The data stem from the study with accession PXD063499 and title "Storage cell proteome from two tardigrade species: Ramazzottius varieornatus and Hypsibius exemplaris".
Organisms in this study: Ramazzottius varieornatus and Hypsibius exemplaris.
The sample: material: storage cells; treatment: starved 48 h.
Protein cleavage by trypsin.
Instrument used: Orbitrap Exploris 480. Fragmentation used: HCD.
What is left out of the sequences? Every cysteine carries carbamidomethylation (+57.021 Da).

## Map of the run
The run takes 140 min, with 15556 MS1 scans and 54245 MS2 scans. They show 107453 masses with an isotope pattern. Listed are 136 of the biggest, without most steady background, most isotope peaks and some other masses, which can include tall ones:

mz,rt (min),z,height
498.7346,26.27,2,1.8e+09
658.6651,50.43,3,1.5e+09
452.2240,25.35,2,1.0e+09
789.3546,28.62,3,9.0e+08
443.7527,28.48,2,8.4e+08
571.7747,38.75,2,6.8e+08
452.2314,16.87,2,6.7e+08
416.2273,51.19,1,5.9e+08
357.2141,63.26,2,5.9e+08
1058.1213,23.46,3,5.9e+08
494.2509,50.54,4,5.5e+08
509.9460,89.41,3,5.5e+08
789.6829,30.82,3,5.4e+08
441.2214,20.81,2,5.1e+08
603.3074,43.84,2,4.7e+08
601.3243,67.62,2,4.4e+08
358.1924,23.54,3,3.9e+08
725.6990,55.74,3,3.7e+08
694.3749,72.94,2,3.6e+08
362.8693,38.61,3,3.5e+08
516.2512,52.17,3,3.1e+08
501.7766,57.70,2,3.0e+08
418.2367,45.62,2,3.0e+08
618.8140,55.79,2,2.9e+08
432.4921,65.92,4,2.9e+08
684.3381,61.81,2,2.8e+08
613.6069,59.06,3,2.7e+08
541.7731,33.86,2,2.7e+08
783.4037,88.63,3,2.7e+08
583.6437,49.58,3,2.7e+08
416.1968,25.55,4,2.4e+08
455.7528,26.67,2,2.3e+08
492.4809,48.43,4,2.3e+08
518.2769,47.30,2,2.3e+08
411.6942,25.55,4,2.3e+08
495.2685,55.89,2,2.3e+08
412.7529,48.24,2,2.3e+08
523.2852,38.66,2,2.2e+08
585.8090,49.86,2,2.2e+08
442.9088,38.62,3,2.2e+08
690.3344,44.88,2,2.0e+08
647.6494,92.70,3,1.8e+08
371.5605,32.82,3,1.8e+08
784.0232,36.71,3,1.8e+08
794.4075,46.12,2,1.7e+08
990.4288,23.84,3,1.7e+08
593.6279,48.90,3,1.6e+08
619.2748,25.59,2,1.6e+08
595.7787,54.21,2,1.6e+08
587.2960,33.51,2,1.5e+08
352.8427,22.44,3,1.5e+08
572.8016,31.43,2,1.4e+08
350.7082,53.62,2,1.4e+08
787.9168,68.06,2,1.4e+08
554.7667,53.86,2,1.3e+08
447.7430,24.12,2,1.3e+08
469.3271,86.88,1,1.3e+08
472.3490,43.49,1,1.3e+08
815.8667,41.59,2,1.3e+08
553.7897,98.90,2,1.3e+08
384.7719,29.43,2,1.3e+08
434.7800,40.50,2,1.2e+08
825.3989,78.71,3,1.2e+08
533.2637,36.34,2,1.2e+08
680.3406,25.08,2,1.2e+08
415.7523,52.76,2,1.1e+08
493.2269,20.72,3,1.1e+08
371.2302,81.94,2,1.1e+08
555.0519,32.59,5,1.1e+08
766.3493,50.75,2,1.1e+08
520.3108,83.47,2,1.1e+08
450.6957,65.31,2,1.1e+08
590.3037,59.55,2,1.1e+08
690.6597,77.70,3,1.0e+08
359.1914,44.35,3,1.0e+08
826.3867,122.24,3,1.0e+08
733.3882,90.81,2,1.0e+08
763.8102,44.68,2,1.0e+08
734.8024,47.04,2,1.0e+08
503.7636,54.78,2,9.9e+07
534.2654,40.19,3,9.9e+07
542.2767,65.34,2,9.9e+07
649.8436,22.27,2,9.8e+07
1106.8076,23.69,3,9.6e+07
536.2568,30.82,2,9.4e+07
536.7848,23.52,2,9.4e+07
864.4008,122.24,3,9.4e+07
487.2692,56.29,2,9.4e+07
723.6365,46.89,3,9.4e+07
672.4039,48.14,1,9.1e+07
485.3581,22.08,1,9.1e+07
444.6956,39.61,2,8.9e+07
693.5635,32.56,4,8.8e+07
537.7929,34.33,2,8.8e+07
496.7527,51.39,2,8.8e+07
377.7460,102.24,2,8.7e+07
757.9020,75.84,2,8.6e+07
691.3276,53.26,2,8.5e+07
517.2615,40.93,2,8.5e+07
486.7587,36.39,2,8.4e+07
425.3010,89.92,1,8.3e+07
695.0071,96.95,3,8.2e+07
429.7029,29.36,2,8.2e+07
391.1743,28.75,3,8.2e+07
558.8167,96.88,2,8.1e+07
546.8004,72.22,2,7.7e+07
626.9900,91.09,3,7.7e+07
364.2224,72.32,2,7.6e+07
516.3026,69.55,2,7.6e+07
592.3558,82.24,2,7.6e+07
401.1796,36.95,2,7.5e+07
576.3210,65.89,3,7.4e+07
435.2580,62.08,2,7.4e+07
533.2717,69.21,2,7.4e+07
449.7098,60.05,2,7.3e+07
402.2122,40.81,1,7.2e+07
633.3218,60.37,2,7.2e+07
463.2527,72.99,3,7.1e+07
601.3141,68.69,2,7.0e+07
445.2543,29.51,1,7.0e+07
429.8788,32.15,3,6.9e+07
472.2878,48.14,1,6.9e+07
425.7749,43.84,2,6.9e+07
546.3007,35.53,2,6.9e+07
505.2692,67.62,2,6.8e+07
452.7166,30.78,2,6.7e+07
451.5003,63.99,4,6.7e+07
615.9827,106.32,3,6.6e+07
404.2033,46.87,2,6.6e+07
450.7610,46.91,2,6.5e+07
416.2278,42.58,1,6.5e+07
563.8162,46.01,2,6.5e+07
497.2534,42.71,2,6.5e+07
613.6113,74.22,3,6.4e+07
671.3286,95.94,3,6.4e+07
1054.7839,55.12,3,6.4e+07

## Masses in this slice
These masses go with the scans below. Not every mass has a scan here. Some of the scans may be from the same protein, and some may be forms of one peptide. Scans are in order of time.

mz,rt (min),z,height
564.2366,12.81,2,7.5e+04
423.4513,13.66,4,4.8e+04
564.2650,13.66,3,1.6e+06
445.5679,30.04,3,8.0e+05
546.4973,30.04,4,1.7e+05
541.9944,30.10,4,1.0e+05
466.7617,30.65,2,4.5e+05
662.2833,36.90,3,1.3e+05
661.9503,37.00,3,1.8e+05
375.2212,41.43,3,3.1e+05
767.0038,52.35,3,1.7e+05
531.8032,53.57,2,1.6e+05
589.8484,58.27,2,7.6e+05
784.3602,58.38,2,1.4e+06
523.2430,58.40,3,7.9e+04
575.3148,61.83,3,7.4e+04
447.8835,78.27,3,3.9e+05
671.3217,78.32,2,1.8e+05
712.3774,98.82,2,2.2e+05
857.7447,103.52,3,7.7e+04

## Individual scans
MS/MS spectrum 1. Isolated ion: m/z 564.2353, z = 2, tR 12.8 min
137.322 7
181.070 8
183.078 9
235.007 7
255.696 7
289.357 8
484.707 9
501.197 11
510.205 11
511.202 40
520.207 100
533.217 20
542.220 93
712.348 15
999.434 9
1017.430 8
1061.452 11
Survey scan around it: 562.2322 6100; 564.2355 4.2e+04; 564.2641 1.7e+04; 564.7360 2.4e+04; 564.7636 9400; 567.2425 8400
Top candidate: no reliable match

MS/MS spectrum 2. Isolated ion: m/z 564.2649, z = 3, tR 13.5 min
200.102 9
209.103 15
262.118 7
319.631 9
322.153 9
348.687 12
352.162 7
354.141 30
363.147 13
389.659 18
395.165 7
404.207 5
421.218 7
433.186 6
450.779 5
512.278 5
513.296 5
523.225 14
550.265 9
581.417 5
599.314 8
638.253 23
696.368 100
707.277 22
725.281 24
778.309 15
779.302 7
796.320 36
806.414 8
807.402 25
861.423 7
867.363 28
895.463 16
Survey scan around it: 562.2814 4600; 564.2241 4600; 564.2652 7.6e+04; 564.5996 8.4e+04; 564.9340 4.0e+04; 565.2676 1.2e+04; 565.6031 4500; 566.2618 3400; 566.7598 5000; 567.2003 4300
Top candidate: HAADQDSAAQPSHVEK
Posterior probability: 99%
From: Uncharacterized protein (RvY_18606-1, A0A1D1W6P7)
Assigned peaks:
200.102 9 internal-AQ
209.103 15 b2
262.118 7 b5++
319.631 9 b6++
322.153 9 internal-PSH
348.687 12 y6++
352.162 7 ?
354.141 30 b7-H2O++
363.147 13 b7++
389.659 18 b8-H2O++
395.165 7 b4
404.207 5 y7-NH3++
421.218 7 internal-PSHV
433.186 6 ?
450.779 5 ?
512.278 5 y4
513.296 5 ?
523.225 14 b5
550.265 9 internal-PSHVE
581.417 5 ?
599.314 8 y5
638.253 23 b6
696.368 100 y6
707.277 22 b7-H2O
725.281 24 b7
778.309 15 b8-H2O
779.302 7 b8-NH3
796.320 36 b8
806.414 8 y7-H2O
807.402 25 y7-NH3
861.423 7 ?
867.363 28 b9
895.463 16 y8

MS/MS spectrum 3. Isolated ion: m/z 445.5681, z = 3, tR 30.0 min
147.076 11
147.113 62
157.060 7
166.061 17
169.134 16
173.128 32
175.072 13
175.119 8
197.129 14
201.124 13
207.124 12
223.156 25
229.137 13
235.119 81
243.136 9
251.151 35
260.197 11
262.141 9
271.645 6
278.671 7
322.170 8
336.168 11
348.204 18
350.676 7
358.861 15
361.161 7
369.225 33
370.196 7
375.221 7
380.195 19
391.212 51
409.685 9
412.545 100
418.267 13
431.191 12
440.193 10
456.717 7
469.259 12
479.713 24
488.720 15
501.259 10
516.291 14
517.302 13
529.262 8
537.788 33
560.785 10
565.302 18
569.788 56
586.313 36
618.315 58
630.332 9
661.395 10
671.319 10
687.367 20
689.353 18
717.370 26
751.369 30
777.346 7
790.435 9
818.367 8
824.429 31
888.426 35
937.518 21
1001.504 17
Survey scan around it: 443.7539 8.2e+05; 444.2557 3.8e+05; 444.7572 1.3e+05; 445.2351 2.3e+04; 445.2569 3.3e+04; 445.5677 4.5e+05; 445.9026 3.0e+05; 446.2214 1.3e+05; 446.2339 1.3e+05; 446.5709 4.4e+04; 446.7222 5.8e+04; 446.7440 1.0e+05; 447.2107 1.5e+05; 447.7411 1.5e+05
Top candidate: VPHLHGEM[+15.9949]ASLK
Posterior probability: 99%
From: Uncharacterized protein (RvY_18606-1, A0A1D1W6P7)
Assigned peaks:
147.076 11 ?
147.113 62 y1
157.060 7 ?
166.061 17 ?
169.134 16 a2
173.128 32 ?
175.072 13 ?
175.119 8 ?
197.129 14 b2
201.124 13 y4-NH3++
207.124 12 ?
223.156 25 ?
229.137 13 ?
235.119 81 ?
243.136 9 ?
251.151 35 ?
260.197 11 y2
262.141 9 ?
271.645 6 ?
278.671 7 ?
322.170 8 ?
336.168 11 ?
348.204 18 internal-PHL
350.676 7 ?
358.861 15 ?
361.161 7 ?
369.225 33 ?
370.196 7 ?
375.221 7 ?
380.195 19 y10+++
391.212 51 ?
409.685 9 ?
412.545 100 y11+++
418.267 13 y4
431.191 12 ?
440.193 10 ?
456.717 7 ?
469.259 12 y9-CH4SO++
479.713 24 ?
488.720 15 ?
501.259 10 y9++
516.291 14 ?
517.302 13 ?
529.262 8 ?
537.788 33 y10-CH4SO++
560.785 10 y10-H2O++
565.302 18 y5
569.788 56 y10++
586.313 36 y11-CH4SO++
618.315 58 y11++
630.332 9 ?
661.395 10 ?
671.319 10 ?
687.367 20 y7-CH4SO
689.353 18 ?
717.370 26 ?
751.369 30 y7
777.346 7 ?
790.435 9 ?
818.367 8 ?
824.429 31 y8-CH4SO
888.426 35 y8
937.518 21 y9-CH4SO
1001.504 17 y9

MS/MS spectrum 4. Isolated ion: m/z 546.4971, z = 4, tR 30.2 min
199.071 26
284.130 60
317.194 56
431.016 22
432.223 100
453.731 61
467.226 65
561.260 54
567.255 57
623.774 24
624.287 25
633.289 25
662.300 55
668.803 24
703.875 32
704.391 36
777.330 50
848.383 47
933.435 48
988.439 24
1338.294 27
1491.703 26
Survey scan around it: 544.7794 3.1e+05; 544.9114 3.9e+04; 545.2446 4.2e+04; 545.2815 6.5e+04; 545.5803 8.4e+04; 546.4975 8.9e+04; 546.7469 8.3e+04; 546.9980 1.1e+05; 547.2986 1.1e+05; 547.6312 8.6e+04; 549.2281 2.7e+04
Top candidate: AKHDDPPTAPM[+15.9949]SAADTEDAAR
Posterior probability: 90%
From: Uncharacterized protein (RvY_18606-1, A0A1D1W6P7)
Assigned peaks:
199.071 26 ?
284.130 60 b5++
317.194 56 y3
431.016 22 ?
432.223 100 y4
453.731 61 ?
467.226 65 b9++
561.260 54 y5
567.255 57 b5
623.774 24 b12-H2O++
624.287 25 ?
633.289 25 ?
662.300 55 y6
668.803 24 ?
703.875 32 ?
704.391 36 ?
777.330 50 y7
848.383 47 y8
933.435 48 b9
988.439 24 y10-H2O
1338.294 27 ?
1491.703 26 ?

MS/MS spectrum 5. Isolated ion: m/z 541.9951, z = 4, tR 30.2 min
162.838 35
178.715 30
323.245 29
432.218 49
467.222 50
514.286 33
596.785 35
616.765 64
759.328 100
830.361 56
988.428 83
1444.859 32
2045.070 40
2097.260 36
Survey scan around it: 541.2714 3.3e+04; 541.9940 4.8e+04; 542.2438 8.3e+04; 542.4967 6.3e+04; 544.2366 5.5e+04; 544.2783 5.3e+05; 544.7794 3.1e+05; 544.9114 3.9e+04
Top candidate: AKHDDPPTAPM[+15.9949]SAADT[-18.0106]EDAAR
Posterior probability: 20%
Runners-up: AKHDDPPTAPM[+15.9949]SAADTE[-18.0106]DAAR, 10%; AKHDDPPTAPM[+15.9949]SAAD[-18.0106]TEDAAR, 10%
The fragments leave the site open.
From: Uncharacterized protein (RvY_18606-1, A0A1D1W6P7), if the peptide is right
Assigned peaks under the best match:
162.838 35 ?
178.715 30 ?
323.245 29 ?
432.218 49 y4
467.222 50 b9++
514.286 33 ?
596.785 35 ?
616.765 64 y12++
759.328 100 y7
830.361 56 y8
988.428 83 y10
1444.859 32 ?
2045.070 40 ?
2097.260 36 ?

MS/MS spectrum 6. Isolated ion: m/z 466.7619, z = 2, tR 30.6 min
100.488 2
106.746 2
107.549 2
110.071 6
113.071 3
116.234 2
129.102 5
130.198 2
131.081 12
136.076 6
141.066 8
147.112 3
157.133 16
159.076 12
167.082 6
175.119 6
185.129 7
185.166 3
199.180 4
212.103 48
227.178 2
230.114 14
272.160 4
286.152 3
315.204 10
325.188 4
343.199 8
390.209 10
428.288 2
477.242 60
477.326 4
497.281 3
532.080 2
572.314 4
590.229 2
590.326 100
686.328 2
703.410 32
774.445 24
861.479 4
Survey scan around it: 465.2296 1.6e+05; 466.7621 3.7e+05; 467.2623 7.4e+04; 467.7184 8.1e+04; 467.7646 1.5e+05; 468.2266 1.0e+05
Top candidate: ASALLSSQR
Posterior probability: 75%
Runners-up: ASAILSSQR, 25%
The sequence fits with Ile and with Leu.
From: Large ribosomal subunit protein eL28 (BV898_18454, A0A9X6NHS2, Hypsibius exemplaris)
Assigned peaks under the best match:
100.488 2 ?
106.746 2 ?
107.549 2 ?
110.071 6 ?
113.071 3 ?
116.234 2 ?
129.102 5 ?
130.198 2 ?
131.081 12 a2
136.076 6 ?
141.066 8 b2-H2O
147.112 3 ?
157.133 16 internal-AL-CO
159.076 12 b2
167.082 6 ?
175.119 6 y1
185.129 7 internal-AL
185.166 3 ?
199.180 4 internal-LL-CO
212.103 48 b3-H2O
227.178 2 internal-LL
230.114 14 b3
272.160 4 internal-SAL
286.152 3 y2-NH3
315.204 10 a4
325.188 4 b4-H2O
343.199 8 b4
390.209 10 y3
428.288 2 ?
477.242 60 y4
477.326 4 ?
497.281 3 ?
532.080 2 ?
572.314 4 y5-H2O
590.229 2 ?
590.326 100 y5
686.328 2 ?
703.410 32 y6
774.445 24 y7
861.479 4 y8

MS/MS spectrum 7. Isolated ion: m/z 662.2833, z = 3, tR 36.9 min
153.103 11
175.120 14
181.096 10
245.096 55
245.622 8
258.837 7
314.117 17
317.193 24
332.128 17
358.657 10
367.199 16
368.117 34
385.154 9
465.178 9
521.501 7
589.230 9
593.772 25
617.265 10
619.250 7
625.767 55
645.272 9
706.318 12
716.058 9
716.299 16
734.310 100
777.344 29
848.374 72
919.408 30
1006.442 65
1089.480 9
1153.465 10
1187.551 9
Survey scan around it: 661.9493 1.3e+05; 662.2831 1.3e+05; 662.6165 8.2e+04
Top candidate: HDDPPTAPM[+15.9949]SAADTEDAAR at M+1
Posterior probability: 95%
From: Uncharacterized protein (RvY_18606-1, A0A1D1W6P7)
Assigned peaks:
153.103 11 ?
175.120 14 y1
181.096 10 ?
245.096 55 internal-PM[+15.9949]
245.622 8 ?
258.837 7 ?
314.117 17 internal-PM[+15.9949]S-H2O
317.193 24 y3
332.128 17 internal-PM[+15.9949]S
358.657 10 b7-H2O++
367.199 16 internal-PPTA
368.117 34 b3
385.154 9 ?
465.178 9 b4
521.501 7 ?
589.230 9 internal-PM[+15.9949]SAAD
593.772 25 y12-CH4SO++
617.265 10 y12-NH3++
619.250 7 ?
625.767 55 y12++
645.272 9 b6-H2O
706.318 12 a7
716.058 9 ?
716.299 16 b7-H2O
734.310 100 b7
777.344 29 y7
848.374 72 y8
919.408 30 y9
1006.442 65 y10
1089.480 9 y11-CH4SO
1153.465 10 y11
1187.551 9 ?

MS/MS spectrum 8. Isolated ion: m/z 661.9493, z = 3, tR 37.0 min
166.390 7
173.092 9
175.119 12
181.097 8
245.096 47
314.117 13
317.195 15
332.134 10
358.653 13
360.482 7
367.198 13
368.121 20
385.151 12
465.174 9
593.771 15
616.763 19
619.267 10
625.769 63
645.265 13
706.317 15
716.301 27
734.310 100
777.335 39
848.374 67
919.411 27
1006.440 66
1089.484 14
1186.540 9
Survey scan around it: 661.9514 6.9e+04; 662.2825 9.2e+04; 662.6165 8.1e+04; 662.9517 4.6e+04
Against scan 4, this peptide measures about 199.13 Da lighter. Recurring here: that scan's y3, y7 and y8. Shifted by that mass: scan 4's b5 to 368.12 (b3 here), b9 to 734.31 (b7 here).
Top candidate: HDDPPTAPM[+15.9949]SAADTEDAAR
Posterior probability: 99%
From: Uncharacterized protein (RvY_18606-1, A0A1D1W6P7)
Assigned peaks:
166.390 7 ?
173.092 9 internal-TA
175.119 12 y1
181.097 8 ?
245.096 47 internal-PM[+15.9949]
314.117 13 ?
317.195 15 y3
332.134 10 ?
358.653 13 b7-H2O++
360.482 7 ?
367.198 13 internal-PPTA
368.121 20 b3
385.151 12 ?
465.174 9 b4
593.771 15 y12-CH4SO++
616.763 19 y12-H2O++
619.267 10 ?
625.769 63 y12++
645.265 13 b6-H2O
706.317 15 a7
716.301 27 b7-H2O
734.310 100 b7
777.335 39 y7
848.374 67 y8
919.411 27 y9
1006.440 66 y10
1089.484 14 y11-CH4SO
1186.540 9 y12-CH4SO

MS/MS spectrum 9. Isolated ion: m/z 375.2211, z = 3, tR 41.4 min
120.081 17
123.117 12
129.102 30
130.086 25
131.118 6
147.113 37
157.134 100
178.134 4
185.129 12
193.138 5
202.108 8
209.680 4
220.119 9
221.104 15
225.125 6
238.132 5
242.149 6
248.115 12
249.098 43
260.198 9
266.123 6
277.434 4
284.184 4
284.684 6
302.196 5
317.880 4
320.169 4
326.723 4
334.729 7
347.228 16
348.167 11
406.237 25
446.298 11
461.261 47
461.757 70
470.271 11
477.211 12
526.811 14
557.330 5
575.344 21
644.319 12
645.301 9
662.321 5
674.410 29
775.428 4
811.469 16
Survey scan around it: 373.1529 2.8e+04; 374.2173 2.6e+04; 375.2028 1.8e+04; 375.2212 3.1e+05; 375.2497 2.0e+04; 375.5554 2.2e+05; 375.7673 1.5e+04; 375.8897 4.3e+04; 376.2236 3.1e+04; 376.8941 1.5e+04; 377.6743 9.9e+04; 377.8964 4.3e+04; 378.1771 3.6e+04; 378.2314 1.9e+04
Top candidate: AIQHVEVSLK
Posterior probability: 99%
From: RuvB-like helicase (RvY_04965-1, A0A1D1UWY9)
Assigned peaks:
120.081 17 ?
123.117 12 ?
129.102 30 y1-H2O
130.086 25 y1-NH3
131.118 6 ?
147.113 37 y1
157.134 100 a2
178.134 4 ?
185.129 12 b2
193.138 5 ?
202.108 8 ?
209.680 4 ?
220.119 9 ?
221.104 15 ?
225.125 6 ?
238.132 5 internal-QH-CO
242.149 6 internal-IQ
248.115 12 ?
249.098 43 ?
260.198 9 y2
266.123 6 internal-QH
277.434 4 ?
284.184 4 ?
284.684 6 ?
302.196 5 ?
317.880 4 ?
320.169 4 ?
326.723 4 ?
334.729 7 ?
347.228 16 y3
348.167 11 ?
406.237 25 y7++
446.298 11 y4
461.261 47 y8-H2O++
461.757 70 y8-NH3++
470.271 11 y8++
477.211 12 ?
526.811 14 y9++
557.330 5 y5-H2O
575.344 21 y5
644.319 12 ?
645.301 9 ?
662.321 5 ?
674.410 29 y6
775.428 4 ?
811.469 16 y7

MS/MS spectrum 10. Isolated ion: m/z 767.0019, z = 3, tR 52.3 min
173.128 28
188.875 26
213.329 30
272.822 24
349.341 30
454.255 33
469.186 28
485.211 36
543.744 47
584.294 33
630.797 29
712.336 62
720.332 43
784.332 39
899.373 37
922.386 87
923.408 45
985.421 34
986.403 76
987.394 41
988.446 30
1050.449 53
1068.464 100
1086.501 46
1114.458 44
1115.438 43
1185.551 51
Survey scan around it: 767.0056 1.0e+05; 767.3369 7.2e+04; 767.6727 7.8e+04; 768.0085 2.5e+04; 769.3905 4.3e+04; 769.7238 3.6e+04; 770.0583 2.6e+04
Top candidate: FHAEVQGTDTVQSDSIDM[+15.9949]M[+15.9949]R
Posterior probability: 99%
From: RuvB-like helicase (RvY_04965-1, A0A1D1UWY9)
Assigned peaks:
173.128 28 ?
188.875 26 ?
213.329 30 ?
272.822 24 ?
349.341 30 ?
454.255 33 ?
469.186 28 y3
485.211 36 b4
543.744 47 b10++
584.294 33 b5
630.797 29 ?
712.336 62 b6
720.332 43 y6-CH4SO
784.332 39 y6
899.373 37 y7
922.386 87 y8-CH4SO
923.408 45 ?
985.421 34 b9
986.403 76 y8
987.394 41 ?
988.446 30 ?
1050.449 53 y9-CH4SO
1068.464 100 b10-H2O
1086.501 46 b10
1114.458 44 y9
1115.438 43 ?
1185.551 51 b11

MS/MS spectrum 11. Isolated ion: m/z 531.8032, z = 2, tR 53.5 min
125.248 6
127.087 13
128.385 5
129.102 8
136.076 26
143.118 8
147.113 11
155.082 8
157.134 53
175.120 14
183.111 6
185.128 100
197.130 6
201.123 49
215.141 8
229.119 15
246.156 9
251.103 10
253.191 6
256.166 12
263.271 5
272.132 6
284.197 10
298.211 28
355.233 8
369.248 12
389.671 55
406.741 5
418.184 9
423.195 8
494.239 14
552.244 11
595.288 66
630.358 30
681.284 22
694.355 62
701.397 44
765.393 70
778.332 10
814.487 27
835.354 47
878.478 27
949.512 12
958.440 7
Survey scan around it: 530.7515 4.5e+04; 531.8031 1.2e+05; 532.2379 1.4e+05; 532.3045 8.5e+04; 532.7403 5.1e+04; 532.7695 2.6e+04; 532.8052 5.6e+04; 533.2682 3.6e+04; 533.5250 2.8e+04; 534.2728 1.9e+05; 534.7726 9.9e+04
Top candidate: LALAVTTM[+15.9949]AR
Posterior probability: 99%
From: GH18 domain-containing protein (RvY_03938-1, A0A1D1UZX0)
Assigned peaks:
125.248 6 ?
127.087 13 ?
128.385 5 ?
129.102 8 ?
136.076 26 ?
143.118 8 ?
147.113 11 ?
155.082 8 ?
157.134 53 a2
175.120 14 y1
183.111 6 internal-VT-H2O
185.128 100 b2
197.130 6 ?
201.123 49 internal-VT
215.141 8 ?
229.119 15 ?
246.156 9 y2
251.103 10 ?
253.191 6 ?
256.166 12 internal-ALA
263.271 5 ?
272.132 6 ?
284.197 10 internal-LAV
298.211 28 b3
355.233 8 internal-ALAV
369.248 12 b4
389.671 55 ?
406.741 5 ?
418.184 9 ?
423.195 8 ?
494.239 14 y4
552.244 11 ?
595.288 66 y5
630.358 30 y6-CH4SO
681.284 22 ?
694.355 62 y6
701.397 44 y7-CH4SO
765.393 70 y7
778.332 10 ?
814.487 27 ?
835.354 47 ?
878.478 27 y8
949.512 12 y9
958.440 7 ?

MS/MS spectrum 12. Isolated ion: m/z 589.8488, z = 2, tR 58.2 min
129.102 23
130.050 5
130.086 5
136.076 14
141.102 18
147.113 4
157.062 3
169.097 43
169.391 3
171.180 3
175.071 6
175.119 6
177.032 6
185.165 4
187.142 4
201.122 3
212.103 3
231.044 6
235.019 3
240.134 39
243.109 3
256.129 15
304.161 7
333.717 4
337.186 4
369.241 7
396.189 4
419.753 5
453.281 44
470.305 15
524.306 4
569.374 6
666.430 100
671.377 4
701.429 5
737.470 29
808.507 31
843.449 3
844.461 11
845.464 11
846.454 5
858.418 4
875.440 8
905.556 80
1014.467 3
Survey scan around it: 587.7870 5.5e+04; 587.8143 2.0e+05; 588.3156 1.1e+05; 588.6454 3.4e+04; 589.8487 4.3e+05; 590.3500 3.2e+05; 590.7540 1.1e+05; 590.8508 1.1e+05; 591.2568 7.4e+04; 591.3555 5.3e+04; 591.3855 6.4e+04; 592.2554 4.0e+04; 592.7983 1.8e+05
Top candidate: SSVPAAPVPVVR
Posterior probability: 99%
From: Uncharacterized protein (RvY_18606-1, A0A1D1W6P7)
Assigned peaks:
129.102 23 ?
130.050 5 ?
130.086 5 ?
136.076 14 ?
141.102 18 internal-PA-CO
147.113 4 ?
157.062 3 b2-H2O
169.097 43 internal-PA
169.391 3 ?
171.180 3 ?
175.071 6 b2
175.119 6 y1
177.032 6 ?
185.165 4 ?
187.142 4 ?
201.122 3 ?
212.103 3 ?
231.044 6 ?
235.019 3 ?
240.134 39 internal-PAA
243.109 3 ?
256.129 15 b3-H2O
304.161 7 ?
333.717 4 y6++
337.186 4 internal-PAAP
369.241 7 y7++
396.189 4 ?
419.753 5 ?
453.281 44 y9++
470.305 15 y4
524.306 4 ?
569.374 6 y5
666.430 100 y6
671.377 4 ?
701.429 5 ?
737.470 29 y7
808.507 31 y8
843.449 3 ?
844.461 11 ?
845.464 11 ?
846.454 5 ?
858.418 4 ?
875.440 8 ?
905.556 80 y9
1014.467 3 ?

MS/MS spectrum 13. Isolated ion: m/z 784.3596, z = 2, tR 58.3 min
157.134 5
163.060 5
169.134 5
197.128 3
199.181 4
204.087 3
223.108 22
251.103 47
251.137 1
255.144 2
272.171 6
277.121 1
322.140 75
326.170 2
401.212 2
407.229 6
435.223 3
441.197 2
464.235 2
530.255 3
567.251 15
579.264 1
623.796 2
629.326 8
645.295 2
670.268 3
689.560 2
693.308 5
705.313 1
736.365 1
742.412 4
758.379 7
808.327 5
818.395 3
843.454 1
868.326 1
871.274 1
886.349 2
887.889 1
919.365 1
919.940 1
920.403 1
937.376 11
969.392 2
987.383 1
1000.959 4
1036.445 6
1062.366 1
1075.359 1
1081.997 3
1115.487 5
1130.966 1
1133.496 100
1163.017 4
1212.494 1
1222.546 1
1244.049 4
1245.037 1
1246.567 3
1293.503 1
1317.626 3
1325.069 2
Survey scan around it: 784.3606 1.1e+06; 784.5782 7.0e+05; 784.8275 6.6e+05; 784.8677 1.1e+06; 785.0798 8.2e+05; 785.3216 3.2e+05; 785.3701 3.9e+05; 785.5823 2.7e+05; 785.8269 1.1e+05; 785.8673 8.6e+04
Top candidate: SYAIPVEDNDDTTK
Posterior probability: 99%
From: GH18 domain-containing protein (RvY_03938-1, A0A1D1UZX0)
Assigned peaks:
157.134 5 ?
163.060 5 ?
169.134 5 internal-PV-CO
197.128 3 internal-PV
199.181 4 ?
204.087 3 ?
223.108 22 a2
251.103 47 b2
251.137 1 ?
255.144 2 ?
272.171 6 ?
277.121 1 ?
322.140 75 b3
326.170 2 internal-PVE
401.212 2 ?
407.229 6 a4
435.223 3 b4
441.197 2 internal-PVED
464.235 2 y4
530.255 3 ?
567.251 15 y10++
579.264 1 y5
623.796 2 y11++
629.326 8 ?
645.295 2 ?
670.268 3 internal-PVEDND
689.560 2 ?
693.308 5 y6
705.313 1 ?
736.365 1 ?
742.412 4 ?
758.379 7 ?
808.327 5 y7
818.395 3 ?
843.454 1 ?
868.326 1 ?
871.274 1 ?
886.349 2 ?
887.889 1 ?
919.365 1 y8-H2O
919.940 1 ?
920.403 1 ?
937.376 11 y8
969.392 2 ?
987.383 1 ?
1000.959 4 ?
1036.445 6 y9
1062.366 1 ?
1075.359 1 ?
1081.997 3 ?
1115.487 5 y10-H2O
1130.966 1 ?
1133.496 100 y10
1163.017 4 ?
1212.494 1 ?
1222.546 1 ?
1244.049 4 ?
1245.037 1 ?
1246.567 3 y11
1293.503 1 ?
1317.626 3 y12
1325.069 2 ?

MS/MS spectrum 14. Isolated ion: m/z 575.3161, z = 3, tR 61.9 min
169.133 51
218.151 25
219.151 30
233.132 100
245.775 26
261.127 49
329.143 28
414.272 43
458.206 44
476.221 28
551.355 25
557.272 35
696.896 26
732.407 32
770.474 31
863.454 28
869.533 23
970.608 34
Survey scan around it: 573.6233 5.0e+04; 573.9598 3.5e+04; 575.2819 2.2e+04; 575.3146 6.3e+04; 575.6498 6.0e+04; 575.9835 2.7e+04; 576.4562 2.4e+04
Top candidate: M[+15.9949]LAASTYTVIKDPVAK
Posterior probability: 90%
From: GH18 domain-containing protein (RvY_03938-1, A0A1D1UZX0)
Assigned peaks:
169.133 51 ?
218.151 25 y2
219.151 30 ?
233.132 100 a2
245.775 26 ?
261.127 49 b2
329.143 28 ?
414.272 43 y4
458.206 44 ?
476.221 28 ?
551.355 25 ?
557.272 35 ?
696.896 26 y13++
732.407 32 y14++
770.474 31 y7
863.454 28 ?
869.533 23 y8
970.608 34 y9

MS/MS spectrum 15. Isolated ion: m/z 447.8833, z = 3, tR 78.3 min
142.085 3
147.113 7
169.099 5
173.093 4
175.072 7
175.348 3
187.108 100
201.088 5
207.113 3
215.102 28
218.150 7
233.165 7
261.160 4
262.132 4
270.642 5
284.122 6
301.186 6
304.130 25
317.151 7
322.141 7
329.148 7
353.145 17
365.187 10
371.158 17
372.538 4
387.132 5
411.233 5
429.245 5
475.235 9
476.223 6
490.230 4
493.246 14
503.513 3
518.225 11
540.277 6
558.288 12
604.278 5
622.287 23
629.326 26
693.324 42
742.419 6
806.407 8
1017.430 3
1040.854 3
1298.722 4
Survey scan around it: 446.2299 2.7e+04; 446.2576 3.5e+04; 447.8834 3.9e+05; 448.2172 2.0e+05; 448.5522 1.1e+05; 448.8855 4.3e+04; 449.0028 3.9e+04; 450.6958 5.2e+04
Top candidate: DVSSFLAEQM[+15.9949]AK
Posterior probability: 99%
From: Uncharacterized protein (RvY_18606-1, A0A1D1W6P7)
Assigned peaks:
142.085 3 ?
147.113 7 y1
169.099 5 ?
173.093 4 internal-AE-CO
175.072 7 internal-SS
175.348 3 ?
187.108 100 a2
201.088 5 internal-AE
207.113 3 ?
215.102 28 b2
218.150 7 y2
233.165 7 internal-FL-CO
261.160 4 internal-FL
262.132 4 ?
270.642 5 ?
284.122 6 b3-H2O
301.186 6 y3-CH4SO
304.130 25 internal-SSF-H2O
317.151 7 ?
322.141 7 internal-SSF
329.148 7 internal-AEQ
353.145 17 ?
365.187 10 y3
371.158 17 b4-H2O
372.538 4 ?
387.132 5 ?
411.233 5 ?
429.245 5 y4-CH4SO
475.235 9 y4-H2O
476.223 6 y4-NH3
490.230 4 ?
493.246 14 y4
503.513 3 ?
518.225 11 b5-H2O
540.277 6 ?
558.288 12 y5-CH4SO
604.278 5 y5-H2O
622.287 23 y5
629.326 26 y6-CH4SO
693.324 42 y6
742.419 6 ?
806.407 8 y7
1017.430 3 ?
1040.854 3 ?
1298.722 4 ?

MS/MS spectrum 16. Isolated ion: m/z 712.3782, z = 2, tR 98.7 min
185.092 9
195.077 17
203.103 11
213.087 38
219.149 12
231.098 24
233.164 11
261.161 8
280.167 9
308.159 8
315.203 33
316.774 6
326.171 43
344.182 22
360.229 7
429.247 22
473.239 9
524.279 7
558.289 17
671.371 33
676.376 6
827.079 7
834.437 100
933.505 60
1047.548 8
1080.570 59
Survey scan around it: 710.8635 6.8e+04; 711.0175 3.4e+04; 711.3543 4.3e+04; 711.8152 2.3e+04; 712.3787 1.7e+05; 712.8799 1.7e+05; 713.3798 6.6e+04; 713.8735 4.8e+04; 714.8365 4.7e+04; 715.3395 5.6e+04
Top candidate: ETLFVYLENPAK
Posterior probability: 99%
From: Cytochrome c domain-containing protein (RvY_14888-1, A0A1D1VSU8)
Assigned peaks:
185.092 9 ?
195.077 17 ?
203.103 11 a2
213.087 38 b2-H2O
219.149 12 ?
231.098 24 b2
233.164 11 internal-LF-CO
261.161 8 internal-LF
280.167 9 ?
308.159 8 ?
315.203 33 y3
316.774 6 ?
326.171 43 b3-H2O
344.182 22 b3
360.229 7 internal-LFV
429.247 22 y4
473.239 9 b4-H2O
524.279 7 ?
558.289 17 y5
671.371 33 y6
676.376 6 ?
827.079 7 ?
834.437 100 y7
933.505 60 y8
1047.548 8 ?
1080.570 59 y9

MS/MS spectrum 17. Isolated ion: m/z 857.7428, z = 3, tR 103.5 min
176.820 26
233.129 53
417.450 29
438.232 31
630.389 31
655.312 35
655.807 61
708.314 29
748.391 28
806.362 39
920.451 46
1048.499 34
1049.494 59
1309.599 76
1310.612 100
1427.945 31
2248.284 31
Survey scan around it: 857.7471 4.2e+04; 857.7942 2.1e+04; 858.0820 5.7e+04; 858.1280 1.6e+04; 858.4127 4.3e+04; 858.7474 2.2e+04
Top candidate: EVYEGEVLELTPYEGDNPVGYAK
Posterior probability: 90%
From: RuvB-like helicase (RvY_04965-1, A0A1D1UWY9)
Assigned peaks:
176.820 26 ?
233.129 53 ?
417.450 29 ?
438.232 31 y4
630.389 31 ?
655.312 35 y12++
655.807 61 ?
708.314 29 ?
748.391 28 y7
806.362 39 b7
920.451 46 y9
1048.499 34 b9
1049.494 59 y10
1309.599 76 y12
1310.612 100 y12 isotope
1427.945 31 ?
2248.284 31 ?

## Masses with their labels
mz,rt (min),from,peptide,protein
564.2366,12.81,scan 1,unassigned,-
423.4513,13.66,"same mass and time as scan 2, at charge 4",HAADQDSAAQPSHVEK,Uncharacterized protein (A0A1D1W6P7)
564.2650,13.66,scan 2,HAADQDSAAQPSHVEK,Uncharacterized protein (A0A1D1W6P7)
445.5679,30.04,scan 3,VPHLHGEM[+15.9949]ASLK,Uncharacterized protein (A0A1D1W6P7)
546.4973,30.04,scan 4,AKHDDPPTAPM[+15.9949]SAADTEDAAR,Uncharacterized protein (A0A1D1W6P7)
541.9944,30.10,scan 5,AKHDDPPTAPM[+15.9949]SAADT[-18.0106]EDAAR (only a guess),"Uncharacterized protein (A0A1D1W6P7), if the peptide is right"
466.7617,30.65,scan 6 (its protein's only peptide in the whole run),ASALLSSQR (I or L uncertain),Large ribosomal subunit protein eL28 (A0A9X6NHS2) (rests on one peptide)
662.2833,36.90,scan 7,HDDPPTAPM[+15.9949]SAADTEDAAR at M+1,Uncharacterized protein (A0A1D1W6P7)
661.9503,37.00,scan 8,HDDPPTAPM[+15.9949]SAADTEDAAR,Uncharacterized protein (A0A1D1W6P7)
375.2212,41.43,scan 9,AIQHVEVSLK,RuvB-like helicase (A0A1D1UWY9)
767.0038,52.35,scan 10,FHAEVQGTDTVQSDSIDM[+15.9949]M[+15.9949]R,RuvB-like helicase (A0A1D1UWY9)
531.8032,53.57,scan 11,LALAVTTM[+15.9949]AR,GH18 domain-containing protein (A0A1D1UZX0)
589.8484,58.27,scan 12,SSVPAAPVPVVR,Uncharacterized protein (A0A1D1W6P7)
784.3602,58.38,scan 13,SYAIPVEDNDDTTK,GH18 domain-containing protein (A0A1D1UZX0)
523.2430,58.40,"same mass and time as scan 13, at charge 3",SYAIPVEDNDDTTK,GH18 domain-containing protein (A0A1D1UZX0)
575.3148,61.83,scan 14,M[+15.9949]LAASTYTVIKDPVAK,GH18 domain-containing protein (A0A1D1UZX0)
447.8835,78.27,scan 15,DVSSFLAEQM[+15.9949]AK,Uncharacterized protein (A0A1D1W6P7)
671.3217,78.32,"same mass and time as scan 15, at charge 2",DVSSFLAEQM[+15.9949]AK,Uncharacterized protein (A0A1D1W6P7)
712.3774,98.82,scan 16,ETLFVYLENPAK,Cytochrome c domain-containing protein (A0A1D1VSU8)
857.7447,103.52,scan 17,EVYEGEVLELTPYEGDNPVGYAK,RuvB-like helicase (A0A1D1UWY9)

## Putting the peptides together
- Scans 2, 3, 4, 7, 8, 12 and 15: 6 peptides of Uncharacterized protein (RvY_18606-1, A0A1D1W6P7). These scans cover residues 30-62 and 119-158 of its 177 residues. Scan 5 may belong here too.
- Scans 9, 10 and 17: 3 peptides of RuvB-like helicase (RvY_04965-1, A0A1D1UWY9). These scans cover residues 129-161 and 414-433 of its 455 residues.
- Scans 11, 13 and 14: 3 peptides of GH18 domain-containing protein (RvY_03938-1, A0A1D1UZX0). These scans cover residues 269-292 and 321-336 of its 549 residues.